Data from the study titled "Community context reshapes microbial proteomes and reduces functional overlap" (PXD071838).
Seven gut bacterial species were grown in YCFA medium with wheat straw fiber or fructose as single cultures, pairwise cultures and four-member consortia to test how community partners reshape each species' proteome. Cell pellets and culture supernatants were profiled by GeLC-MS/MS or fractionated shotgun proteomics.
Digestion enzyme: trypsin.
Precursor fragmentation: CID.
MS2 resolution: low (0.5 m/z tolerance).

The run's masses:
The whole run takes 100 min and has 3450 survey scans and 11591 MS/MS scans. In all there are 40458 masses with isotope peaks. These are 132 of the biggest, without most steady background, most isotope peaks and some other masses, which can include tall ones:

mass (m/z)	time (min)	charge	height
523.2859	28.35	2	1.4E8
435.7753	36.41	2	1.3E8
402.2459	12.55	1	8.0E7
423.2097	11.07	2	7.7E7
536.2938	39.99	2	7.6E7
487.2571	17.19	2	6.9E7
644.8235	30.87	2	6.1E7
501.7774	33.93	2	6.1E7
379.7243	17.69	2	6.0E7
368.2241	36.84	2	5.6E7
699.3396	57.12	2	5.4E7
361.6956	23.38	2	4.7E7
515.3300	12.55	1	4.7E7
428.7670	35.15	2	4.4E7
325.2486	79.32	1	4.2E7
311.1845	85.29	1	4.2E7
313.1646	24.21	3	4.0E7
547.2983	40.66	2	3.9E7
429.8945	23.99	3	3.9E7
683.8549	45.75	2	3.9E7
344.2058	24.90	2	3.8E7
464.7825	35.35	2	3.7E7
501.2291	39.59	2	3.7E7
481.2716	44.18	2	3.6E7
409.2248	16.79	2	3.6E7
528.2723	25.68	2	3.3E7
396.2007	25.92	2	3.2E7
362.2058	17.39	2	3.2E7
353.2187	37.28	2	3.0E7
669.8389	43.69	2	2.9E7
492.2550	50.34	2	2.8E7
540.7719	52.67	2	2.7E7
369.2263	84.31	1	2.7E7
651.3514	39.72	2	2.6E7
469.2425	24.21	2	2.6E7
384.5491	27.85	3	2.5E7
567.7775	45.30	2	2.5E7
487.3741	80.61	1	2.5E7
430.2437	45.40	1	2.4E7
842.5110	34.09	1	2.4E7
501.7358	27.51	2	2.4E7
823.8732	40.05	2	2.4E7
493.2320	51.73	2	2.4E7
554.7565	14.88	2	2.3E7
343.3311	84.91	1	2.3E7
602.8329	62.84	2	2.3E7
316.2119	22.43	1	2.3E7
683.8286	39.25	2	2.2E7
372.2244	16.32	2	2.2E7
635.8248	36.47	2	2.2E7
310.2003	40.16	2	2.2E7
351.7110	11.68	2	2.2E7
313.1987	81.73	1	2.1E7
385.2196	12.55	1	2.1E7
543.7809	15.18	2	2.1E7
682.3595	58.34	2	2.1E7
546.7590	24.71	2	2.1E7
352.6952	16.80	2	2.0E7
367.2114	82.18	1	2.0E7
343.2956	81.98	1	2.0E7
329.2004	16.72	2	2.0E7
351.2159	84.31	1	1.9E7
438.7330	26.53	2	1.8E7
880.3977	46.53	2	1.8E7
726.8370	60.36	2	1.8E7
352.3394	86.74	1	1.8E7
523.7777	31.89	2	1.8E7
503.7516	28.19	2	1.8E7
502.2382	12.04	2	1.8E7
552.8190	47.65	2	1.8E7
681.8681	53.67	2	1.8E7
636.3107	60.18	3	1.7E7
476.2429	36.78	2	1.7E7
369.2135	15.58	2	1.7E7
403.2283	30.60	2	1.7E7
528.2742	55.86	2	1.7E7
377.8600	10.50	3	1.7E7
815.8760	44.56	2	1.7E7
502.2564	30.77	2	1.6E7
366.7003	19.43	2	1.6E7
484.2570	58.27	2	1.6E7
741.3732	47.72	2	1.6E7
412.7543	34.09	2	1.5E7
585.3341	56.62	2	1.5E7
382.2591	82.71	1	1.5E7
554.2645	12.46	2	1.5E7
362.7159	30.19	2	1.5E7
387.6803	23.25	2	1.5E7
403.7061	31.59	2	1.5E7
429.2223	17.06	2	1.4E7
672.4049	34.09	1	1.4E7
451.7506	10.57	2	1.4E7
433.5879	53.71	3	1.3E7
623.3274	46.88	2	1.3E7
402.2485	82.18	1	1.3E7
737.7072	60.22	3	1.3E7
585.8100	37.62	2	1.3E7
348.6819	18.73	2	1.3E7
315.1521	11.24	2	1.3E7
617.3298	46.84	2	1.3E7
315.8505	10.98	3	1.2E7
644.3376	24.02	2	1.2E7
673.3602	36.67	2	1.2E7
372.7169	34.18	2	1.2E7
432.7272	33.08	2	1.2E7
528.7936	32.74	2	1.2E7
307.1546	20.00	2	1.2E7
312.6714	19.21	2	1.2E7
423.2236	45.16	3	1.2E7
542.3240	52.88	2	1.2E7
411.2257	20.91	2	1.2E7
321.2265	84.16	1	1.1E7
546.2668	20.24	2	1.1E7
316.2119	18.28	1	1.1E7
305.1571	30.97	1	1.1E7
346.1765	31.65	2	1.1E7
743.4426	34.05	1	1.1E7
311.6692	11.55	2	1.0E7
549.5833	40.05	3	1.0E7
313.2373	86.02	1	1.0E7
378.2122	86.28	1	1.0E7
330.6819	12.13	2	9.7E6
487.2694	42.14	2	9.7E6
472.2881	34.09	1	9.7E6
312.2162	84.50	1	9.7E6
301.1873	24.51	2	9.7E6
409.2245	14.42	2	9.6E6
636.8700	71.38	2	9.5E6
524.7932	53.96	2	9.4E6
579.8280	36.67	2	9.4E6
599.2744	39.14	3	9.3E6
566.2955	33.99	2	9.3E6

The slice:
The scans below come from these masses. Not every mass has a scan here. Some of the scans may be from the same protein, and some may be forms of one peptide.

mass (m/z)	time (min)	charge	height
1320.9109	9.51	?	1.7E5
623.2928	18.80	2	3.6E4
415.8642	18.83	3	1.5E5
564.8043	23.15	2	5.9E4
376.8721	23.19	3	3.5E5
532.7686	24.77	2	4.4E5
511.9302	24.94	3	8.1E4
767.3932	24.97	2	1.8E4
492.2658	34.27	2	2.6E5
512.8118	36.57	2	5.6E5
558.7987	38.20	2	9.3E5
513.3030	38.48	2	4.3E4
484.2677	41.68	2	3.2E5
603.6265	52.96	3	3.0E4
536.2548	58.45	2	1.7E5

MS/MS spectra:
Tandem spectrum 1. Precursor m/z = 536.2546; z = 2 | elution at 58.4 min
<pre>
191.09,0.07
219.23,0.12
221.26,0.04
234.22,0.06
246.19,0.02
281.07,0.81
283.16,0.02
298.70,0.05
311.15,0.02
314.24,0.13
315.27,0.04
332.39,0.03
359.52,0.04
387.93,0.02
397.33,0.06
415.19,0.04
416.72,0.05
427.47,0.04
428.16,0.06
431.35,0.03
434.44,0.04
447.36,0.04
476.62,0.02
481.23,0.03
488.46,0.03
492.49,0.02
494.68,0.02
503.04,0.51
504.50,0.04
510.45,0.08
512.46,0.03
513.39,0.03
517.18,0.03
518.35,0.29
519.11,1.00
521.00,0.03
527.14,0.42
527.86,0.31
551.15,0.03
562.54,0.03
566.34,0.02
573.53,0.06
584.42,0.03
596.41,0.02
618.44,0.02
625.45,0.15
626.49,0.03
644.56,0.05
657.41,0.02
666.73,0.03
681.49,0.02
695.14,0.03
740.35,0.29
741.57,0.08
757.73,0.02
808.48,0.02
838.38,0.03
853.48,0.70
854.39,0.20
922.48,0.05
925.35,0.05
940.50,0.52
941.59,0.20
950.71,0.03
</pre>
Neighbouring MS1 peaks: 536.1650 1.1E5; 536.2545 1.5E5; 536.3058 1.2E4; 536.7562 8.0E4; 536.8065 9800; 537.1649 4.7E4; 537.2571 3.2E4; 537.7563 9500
Candidate: MSLDDLYSK
Chance of being right: 99%
Other contenders: n/a
From: Translation initiation factor IF-2 (infB, A0A1M6CDV7, Butyrivibrio fibrisolvens)
Peak annotations: 234.22 = y2, 397.33 = y3, 510.45 = y4, 625.45 = y5, 740.35 = y6, 853.48 = y7, 940.50 = y8, 219.23 = b2, 332.39 = b3, 447.36 = b4, 838.38 = b7, 922.48 = y8-H2O, 314.24 = b3-H2O, 657.41 = b6-H2O, 191.09 = a2, 527.14 = p-H2O²⁺, 626.49 = y5 iso1, 854.39 = y7 iso1, 941.59 = y8 iso1

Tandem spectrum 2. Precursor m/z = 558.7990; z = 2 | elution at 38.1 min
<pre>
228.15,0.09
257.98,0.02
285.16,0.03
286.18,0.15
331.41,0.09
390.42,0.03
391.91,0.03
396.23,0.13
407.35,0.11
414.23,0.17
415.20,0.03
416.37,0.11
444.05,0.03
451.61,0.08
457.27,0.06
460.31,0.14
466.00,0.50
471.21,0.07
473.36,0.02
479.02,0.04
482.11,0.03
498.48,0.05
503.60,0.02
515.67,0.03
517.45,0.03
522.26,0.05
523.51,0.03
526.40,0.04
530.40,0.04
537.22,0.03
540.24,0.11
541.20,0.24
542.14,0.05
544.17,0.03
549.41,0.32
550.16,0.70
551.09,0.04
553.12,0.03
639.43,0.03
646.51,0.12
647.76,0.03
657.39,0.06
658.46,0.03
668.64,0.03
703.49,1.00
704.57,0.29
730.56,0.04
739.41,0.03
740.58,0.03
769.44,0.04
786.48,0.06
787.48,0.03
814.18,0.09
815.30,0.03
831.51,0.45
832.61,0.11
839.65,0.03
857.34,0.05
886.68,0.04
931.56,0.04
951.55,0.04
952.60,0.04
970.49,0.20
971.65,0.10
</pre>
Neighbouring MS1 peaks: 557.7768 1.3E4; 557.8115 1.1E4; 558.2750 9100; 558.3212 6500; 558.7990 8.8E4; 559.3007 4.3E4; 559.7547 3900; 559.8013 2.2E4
Candidate: ADVQGSVEALK
Chance of being right: 99%
Other contenders: n/a
From: Translation initiation factor IF-2 (infB, A0A1M6CDV7, Butyrivibrio fibrisolvens)
Peak annotations: 331.41 = y3, 460.31 = y4, 646.51 = y6, 703.49 = y7, 831.51 = y8, 416.37 = y8²⁺, 466.00 = y9²⁺, 286.18 = b3, 414.23 = b4, 471.21 = b5, 657.39 = b7, 786.48 = b8, 857.34 = b9, 970.49 = b10, 407.35 = y8-H2O²⁺, 396.23 = b4-H2O, 540.24 = b6-H2O, 541.20 = b6-NH3, 639.43 = b7-H2O, 769.44 = b8-NH3, 550.16 = p-H2O²⁺, 415.20 = b4 iso1, 542.14 = b6-NH3 iso1, 658.46 = b7 iso1, 704.57 = y7 iso1, 787.48 = b8 iso1, 832.61 = y8 iso1, 971.65 = b10 iso1

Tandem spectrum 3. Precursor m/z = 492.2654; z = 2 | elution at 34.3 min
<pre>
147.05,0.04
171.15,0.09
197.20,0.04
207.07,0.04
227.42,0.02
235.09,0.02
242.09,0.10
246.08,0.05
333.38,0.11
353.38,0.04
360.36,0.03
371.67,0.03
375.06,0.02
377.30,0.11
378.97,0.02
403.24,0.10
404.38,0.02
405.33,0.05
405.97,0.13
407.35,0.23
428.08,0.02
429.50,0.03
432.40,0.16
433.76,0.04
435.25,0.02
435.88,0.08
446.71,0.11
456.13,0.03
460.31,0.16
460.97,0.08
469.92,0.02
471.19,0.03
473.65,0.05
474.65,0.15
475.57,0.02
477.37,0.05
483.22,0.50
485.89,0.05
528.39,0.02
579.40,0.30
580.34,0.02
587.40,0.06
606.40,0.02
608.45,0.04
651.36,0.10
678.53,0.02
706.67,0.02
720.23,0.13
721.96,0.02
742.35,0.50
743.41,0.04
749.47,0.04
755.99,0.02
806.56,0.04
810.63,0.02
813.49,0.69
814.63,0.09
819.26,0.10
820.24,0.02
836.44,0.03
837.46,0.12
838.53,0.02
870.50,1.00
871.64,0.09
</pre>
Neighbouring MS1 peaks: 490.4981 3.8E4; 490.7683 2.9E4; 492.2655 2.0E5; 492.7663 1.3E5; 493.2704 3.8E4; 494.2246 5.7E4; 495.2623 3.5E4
Candidate: IGAYM(ox)VSVK
Chance of being right: 99%
Other contenders: n/a
From: Translation initiation factor IF-2 (infB, A0A1M6CDV7, Butyrivibrio fibrisolvens)
Peak annotations: 147.05 = y1, 333.38 = y3, 432.40 = y4, 579.40 = y5, 742.35 = y6, 813.49 = y7, 407.35 = y7²⁺, 870.50 = y8, 435.88 = y8²⁺, 171.15 = b2, 242.09 = b3, 405.33 = b4, 651.36 = b6, 837.46 = b8, 377.30 = a4, 483.22 = p-H2O²⁺, 580.34 = y5 iso1, 743.41 = y6 iso1, 814.63 = y7 iso1, 838.53 = b8 iso1, 871.64 = y8 iso1

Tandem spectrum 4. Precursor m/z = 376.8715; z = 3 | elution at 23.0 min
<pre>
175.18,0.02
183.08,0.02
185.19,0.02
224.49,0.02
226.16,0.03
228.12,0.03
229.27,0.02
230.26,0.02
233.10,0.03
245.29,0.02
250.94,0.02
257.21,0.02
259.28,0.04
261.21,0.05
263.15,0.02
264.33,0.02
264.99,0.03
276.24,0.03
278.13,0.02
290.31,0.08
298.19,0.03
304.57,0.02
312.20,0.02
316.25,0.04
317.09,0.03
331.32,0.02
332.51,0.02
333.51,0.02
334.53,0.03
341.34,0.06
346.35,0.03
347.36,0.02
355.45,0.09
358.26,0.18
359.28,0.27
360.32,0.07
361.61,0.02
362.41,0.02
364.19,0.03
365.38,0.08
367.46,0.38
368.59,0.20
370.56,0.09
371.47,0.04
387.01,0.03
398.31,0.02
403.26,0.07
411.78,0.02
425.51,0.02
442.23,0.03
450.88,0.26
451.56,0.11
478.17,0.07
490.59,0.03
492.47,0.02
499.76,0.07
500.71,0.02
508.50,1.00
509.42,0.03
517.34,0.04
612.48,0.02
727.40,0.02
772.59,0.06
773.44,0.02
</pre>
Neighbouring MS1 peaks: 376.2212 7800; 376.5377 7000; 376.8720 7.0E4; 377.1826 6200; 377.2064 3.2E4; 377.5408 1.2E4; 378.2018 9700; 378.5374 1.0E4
Candidate: IDKPSANIDR
Chance of being right: 99%
Other contenders: n/a
From: Translation initiation factor IF-2 (infB, A0A1M6CDV7, Butyrivibrio fibrisolvens)
Peak annotations: 175.18 = y1, 290.31 = y2, 403.26 = y3, 517.34 = y4, 772.59 = y7, 450.88 = y8²⁺, 508.50 = y9²⁺, 612.48 = b6, 773.44 = y7 iso1

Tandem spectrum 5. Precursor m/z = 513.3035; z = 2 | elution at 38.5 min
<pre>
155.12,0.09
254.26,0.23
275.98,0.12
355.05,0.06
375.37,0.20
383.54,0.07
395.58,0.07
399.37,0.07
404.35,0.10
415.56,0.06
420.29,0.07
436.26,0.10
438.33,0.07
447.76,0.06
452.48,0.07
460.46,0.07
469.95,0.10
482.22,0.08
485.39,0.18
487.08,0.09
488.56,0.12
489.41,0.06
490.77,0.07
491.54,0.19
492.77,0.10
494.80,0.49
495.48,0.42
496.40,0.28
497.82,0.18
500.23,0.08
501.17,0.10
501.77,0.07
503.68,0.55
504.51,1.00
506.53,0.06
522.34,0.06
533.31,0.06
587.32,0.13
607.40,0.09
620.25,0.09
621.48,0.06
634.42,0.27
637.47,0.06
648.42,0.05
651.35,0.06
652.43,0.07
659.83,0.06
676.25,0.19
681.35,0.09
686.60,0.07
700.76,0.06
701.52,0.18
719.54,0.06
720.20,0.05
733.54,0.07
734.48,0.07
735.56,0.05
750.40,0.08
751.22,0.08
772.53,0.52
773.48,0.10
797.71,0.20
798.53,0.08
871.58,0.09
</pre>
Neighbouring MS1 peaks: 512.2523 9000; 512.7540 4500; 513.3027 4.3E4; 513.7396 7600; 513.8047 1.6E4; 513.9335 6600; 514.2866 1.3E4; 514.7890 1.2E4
Candidate: GPVANVLVQ(deam)K
Chance of being right: 98%
Other contenders: n/a
From: Translation initiation factor IF-2 (infB, A0A1M6CDV7, Butyrivibrio fibrisolvens)
Peak annotations: 375.37 = y3, 488.56 = y4, 587.32 = y5, 701.52 = y6, 772.53 = y7, 871.58 = y8, 436.26 = y8²⁺, 155.12 = b2, 254.26 = b3, 651.35 = b7, 750.40 = b8, 634.42 = b7-NH3, 733.54 = b8-NH3, 504.51 = p-H2O²⁺, 773.48 = y7 iso1

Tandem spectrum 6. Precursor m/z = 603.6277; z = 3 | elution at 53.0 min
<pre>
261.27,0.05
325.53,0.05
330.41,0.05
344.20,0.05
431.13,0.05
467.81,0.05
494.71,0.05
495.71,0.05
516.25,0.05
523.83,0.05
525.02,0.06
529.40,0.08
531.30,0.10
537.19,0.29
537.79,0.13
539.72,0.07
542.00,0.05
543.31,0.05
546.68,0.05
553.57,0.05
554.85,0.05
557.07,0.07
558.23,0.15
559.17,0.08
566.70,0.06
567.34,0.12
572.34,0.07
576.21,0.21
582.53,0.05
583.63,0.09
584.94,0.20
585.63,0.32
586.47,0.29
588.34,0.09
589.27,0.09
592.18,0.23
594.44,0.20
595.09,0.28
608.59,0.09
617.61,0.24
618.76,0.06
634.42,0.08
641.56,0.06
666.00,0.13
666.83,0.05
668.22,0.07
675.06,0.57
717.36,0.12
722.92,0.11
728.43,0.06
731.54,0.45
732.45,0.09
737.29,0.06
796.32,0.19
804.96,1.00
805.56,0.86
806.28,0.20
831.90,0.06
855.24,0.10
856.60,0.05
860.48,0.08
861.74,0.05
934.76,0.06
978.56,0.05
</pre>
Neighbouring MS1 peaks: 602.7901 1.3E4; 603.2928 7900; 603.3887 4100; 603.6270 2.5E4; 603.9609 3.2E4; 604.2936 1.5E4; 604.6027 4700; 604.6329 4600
Candidate: VTFLDTPGHEAFTAM(ox)R
Chance of being right: 98%
Other contenders: n/a
From: Translation initiation factor IF-2 (infB, A0A1M6CDV7, Butyrivibrio fibrisolvens)
Peak annotations: 978.56 = y8, 566.70 = y10²⁺, 617.61 = y11²⁺, 675.06 = y12²⁺, 731.54 = y13²⁺, 804.96 = y14²⁺, 537.19 = y14³⁺, 855.24 = y15²⁺, 576.21 = b5, 584.94 = b11²⁺, 666.00 = y12-H2O²⁺

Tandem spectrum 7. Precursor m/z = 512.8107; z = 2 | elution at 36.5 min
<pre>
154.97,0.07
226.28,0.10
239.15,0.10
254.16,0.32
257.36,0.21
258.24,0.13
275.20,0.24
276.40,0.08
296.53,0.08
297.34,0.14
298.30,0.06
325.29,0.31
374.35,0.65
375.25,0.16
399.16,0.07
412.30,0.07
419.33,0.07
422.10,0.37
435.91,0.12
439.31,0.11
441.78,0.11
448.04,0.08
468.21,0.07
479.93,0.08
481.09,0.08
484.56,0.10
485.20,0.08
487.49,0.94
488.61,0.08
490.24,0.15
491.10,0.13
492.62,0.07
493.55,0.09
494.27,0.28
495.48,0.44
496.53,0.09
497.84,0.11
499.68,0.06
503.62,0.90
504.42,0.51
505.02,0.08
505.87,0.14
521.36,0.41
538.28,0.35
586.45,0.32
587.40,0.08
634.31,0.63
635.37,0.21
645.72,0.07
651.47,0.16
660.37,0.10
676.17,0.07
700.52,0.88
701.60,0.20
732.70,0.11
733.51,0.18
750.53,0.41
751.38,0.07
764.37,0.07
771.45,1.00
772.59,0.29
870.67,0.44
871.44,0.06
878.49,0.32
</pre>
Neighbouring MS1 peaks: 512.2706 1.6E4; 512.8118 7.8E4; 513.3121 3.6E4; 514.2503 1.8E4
Relative to scan 5, the neutral mass is about 0.99 Da lighter. The peaks in common include scan 5's b3, b7, b8 and y8²⁺.
Candidate: GPVANVLVQK
Chance of being right: 99%
Other contenders: n/a
From: Translation initiation factor IF-2 (infB, A0A1M6CDV7, Butyrivibrio fibrisolvens)
Peak annotations: 275.20 = y2, 374.35 = y3, 487.49 = y4, 586.45 = y5, 700.52 = y6, 771.45 = y7, 870.67 = y8, 435.91 = y8²⁺, 484.56 = y9²⁺, 254.16 = b3, 325.29 = b4, 439.31 = b5, 538.28 = b6, 651.47 = b7, 750.53 = b8, 878.49 = b9, 521.36 = b6-NH3, 733.51 = b8-NH3, 226.28 = a3, 297.34 = a4, 503.62 = p-H2O²⁺, 375.25 = y3 iso1, 488.61 = y4 iso1, 587.40 = y5 iso1, 701.60 = y6 iso1, 751.38 = b8 iso1, 772.59 = y7 iso1

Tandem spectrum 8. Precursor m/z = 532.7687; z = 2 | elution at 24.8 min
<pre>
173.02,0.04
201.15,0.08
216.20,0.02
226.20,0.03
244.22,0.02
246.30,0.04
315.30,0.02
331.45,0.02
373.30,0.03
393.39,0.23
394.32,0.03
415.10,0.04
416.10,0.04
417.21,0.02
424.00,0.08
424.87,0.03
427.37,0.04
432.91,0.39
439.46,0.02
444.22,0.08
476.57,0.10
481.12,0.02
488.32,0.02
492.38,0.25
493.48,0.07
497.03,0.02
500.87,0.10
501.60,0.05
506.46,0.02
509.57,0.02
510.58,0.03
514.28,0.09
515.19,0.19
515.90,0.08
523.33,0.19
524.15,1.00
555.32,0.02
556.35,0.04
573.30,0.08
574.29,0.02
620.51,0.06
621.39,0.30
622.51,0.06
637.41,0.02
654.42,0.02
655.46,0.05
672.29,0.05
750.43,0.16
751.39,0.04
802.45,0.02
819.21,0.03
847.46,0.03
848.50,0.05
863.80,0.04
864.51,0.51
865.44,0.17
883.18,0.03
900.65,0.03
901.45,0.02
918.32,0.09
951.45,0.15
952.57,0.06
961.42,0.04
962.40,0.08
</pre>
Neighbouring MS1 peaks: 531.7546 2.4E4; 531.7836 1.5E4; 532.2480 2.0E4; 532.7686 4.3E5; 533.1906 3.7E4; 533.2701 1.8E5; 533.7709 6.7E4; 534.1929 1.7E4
Candidate: LSNEEVM(ox)VK
Chance of being right: 99%
Other contenders: n/a
From: Translation initiation factor IF-2 (infB, A0A1M6CDV7, Butyrivibrio fibrisolvens)
Peak annotations: 246.30 = y2, 393.39 = y3, 492.38 = y4, 621.39 = y5, 750.43 = y6, 864.51 = y7, 432.91 = y7²⁺, 951.45 = y8, 476.57 = y8²⁺, 201.15 = b2, 315.30 = b3, 444.22 = b4, 573.30 = b5, 672.29 = b6, 847.46 = y7-NH3, 555.32 = b5-H2O, 556.35 = b5-NH3, 654.42 = b6-H2O, 802.45 = b7-NH3, 524.15 = p-H2O²⁺, 394.32 = y3 iso1, 493.48 = y4 iso1, 574.29 = b5 iso1, 622.51 = y5 iso1, 751.39 = y6 iso1, 865.44 = y7 iso1, 952.57 = y8 iso1

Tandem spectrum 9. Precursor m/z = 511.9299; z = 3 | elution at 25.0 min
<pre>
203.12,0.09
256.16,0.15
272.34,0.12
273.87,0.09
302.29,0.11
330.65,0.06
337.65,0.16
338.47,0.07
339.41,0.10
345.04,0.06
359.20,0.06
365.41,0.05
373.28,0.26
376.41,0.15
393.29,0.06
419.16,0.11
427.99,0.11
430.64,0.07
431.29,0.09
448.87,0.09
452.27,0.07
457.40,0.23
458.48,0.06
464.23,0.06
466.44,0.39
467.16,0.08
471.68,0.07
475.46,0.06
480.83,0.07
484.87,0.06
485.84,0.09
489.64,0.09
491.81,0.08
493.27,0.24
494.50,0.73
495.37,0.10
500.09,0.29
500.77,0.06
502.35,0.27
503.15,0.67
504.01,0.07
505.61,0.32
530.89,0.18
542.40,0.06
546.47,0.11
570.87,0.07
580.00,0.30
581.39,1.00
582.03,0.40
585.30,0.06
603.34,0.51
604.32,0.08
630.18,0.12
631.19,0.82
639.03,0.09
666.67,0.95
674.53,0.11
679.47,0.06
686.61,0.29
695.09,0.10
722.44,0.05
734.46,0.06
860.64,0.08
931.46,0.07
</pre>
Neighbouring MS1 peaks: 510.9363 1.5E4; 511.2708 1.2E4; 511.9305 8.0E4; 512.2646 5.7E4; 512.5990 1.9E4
Candidate: DSAVTEKEAGGITQK
Chance of being right: 99%
Other contenders: n/a
From: Translation initiation factor IF-2 (infB, A0A1M6CDV7, Butyrivibrio fibrisolvens)
Peak annotations: 376.41 = y3, 546.47 = y5, 273.87 = y5²⁺, 674.53 = y7, 530.89 = y10²⁺, 581.39 = y11²⁺, 631.19 = y12²⁺, 666.67 = y13²⁺, 203.12 = b2, 373.28 = b4, 603.34 = b6, 860.64 = b8, 931.46 = b9, 580.00 = b12²⁺, 393.29 = y8-H2O²⁺, 256.16 = b3-H2O, 485.84 = b10-H2O²⁺, 570.87 = b12-H2O²⁺, 302.29 = y6²⁺ or b6²⁺, 457.40 = b9-H2O²⁺ or y9-H2O²⁺, 466.44 = b9²⁺ or y9²⁺, 604.32 = b6 iso1

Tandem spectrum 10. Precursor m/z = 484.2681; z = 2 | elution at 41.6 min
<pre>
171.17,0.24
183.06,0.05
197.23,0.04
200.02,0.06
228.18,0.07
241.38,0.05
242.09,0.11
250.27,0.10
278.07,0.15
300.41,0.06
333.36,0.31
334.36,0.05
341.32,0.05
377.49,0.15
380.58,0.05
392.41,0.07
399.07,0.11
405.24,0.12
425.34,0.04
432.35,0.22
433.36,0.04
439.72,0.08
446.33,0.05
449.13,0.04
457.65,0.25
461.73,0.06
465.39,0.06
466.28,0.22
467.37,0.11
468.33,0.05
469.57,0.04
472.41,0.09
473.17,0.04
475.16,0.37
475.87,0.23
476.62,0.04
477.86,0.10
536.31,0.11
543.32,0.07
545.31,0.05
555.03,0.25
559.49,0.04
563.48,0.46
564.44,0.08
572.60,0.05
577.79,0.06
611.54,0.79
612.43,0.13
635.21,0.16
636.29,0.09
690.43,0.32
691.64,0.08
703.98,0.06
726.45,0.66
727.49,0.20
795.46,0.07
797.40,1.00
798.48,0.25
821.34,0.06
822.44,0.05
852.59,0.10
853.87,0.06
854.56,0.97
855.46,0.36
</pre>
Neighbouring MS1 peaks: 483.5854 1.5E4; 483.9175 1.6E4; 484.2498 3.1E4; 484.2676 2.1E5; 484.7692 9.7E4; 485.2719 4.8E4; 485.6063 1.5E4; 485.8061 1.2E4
Against scan 3, the neutral mass is about 15.99 Da lighter. The peaks in common include scan 3's b2, b3, b4, y3 and y4. Shifted by that mass: scan 3's b6 to 635.21, b8 to 821.34, y5 to 563.48, y6 to 726.45, y7 to 797.40.
Candidate: IGAYMVSVK
Chance of being right: 99%
Other contenders: n/a
From: Translation initiation factor IF-2 (infB, A0A1M6CDV7, Butyrivibrio fibrisolvens)
Peak annotations: 333.36 = y3, 432.35 = y4, 563.48 = y5, 726.45 = y6, 797.40 = y7, 854.56 = y8, 171.17 = b2, 242.09 = b3, 405.24 = b4, 536.31 = b5, 635.21 = b6, 821.34 = b8, 228.18 = y2-H2O, 545.31 = y5-H2O, 475.16 = p-H2O²⁺, 433.36 = y4 iso1, 564.44 = y5 iso1, 727.49 = y6 iso1, 798.48 = y7 iso1, 855.46 = y8 iso1

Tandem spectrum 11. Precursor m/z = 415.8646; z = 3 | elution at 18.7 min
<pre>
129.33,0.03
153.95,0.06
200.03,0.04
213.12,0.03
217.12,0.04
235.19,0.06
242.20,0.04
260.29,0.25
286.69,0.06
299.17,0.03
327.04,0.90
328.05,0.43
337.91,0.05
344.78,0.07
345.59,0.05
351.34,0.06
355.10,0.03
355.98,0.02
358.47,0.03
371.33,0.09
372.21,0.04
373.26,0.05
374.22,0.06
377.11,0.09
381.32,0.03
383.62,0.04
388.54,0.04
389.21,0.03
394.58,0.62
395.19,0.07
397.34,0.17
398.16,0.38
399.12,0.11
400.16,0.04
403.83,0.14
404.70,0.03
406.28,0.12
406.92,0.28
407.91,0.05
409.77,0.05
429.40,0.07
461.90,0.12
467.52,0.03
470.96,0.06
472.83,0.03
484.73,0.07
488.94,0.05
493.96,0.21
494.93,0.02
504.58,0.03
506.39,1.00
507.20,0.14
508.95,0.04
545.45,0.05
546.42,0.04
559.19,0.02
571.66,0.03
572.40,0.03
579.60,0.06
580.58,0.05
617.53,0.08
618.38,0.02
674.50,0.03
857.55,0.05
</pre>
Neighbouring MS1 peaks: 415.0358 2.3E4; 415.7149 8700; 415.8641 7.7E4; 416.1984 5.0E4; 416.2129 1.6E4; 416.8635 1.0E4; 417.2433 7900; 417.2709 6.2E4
Candidate: SM(ox)AEHEGVEIK
Chance of being right: 99%
Other contenders: n/a
From: Translation initiation factor IF-2 (infB, A0A1M6CDV7, Butyrivibrio fibrisolvens)
Peak annotations: 260.29 = y2, 389.21 = y3, 545.45 = y5, 674.50 = y6, 406.28 = y7²⁺, 506.39 = y9²⁺, 235.19 = b2, 493.96 = b9²⁺, 397.34 = y7-H2O²⁺, 461.90 = y8-H2O²⁺

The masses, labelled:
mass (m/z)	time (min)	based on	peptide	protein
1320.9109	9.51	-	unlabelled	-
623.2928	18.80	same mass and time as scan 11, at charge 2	SM(ox)AEHEGVEIK	infB
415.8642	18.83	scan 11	SM(ox)AEHEGVEIK	infB
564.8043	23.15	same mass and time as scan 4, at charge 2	IDKPSANIDR	infB
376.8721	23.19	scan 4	IDKPSANIDR	infB
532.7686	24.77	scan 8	LSNEEVM(ox)VK	infB
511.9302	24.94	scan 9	DSAVTEKEAGGITQK	infB
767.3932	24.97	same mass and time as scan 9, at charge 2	DSAVTEKEAGGITQK	infB
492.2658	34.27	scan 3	IGAYM(ox)VSVK	infB
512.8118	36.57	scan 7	GPVANVLVQK	infB
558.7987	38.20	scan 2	ADVQGSVEALK	infB
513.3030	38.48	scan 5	GPVANVLVQ(deam)K	infB
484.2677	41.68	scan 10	IGAYMVSVK	infB
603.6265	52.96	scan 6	VTFLDTPGHEAFTAM(ox)R	infB
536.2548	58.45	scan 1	MSLDDLYSK	infB

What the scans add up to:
- Scans 1, 2, 3, 4, 5, 6, 7, 8, 9, 10 and 11: 9 peptides of Translation initiation factor IF-2 (infB, A0A1M6CDV7, Butyrivibrio fibrisolvens). These scans cover residues 534-557, 561-576, 621-630, 700-709, 794-802, 817-827, 833-841 and 878-888 of its 1010 residues.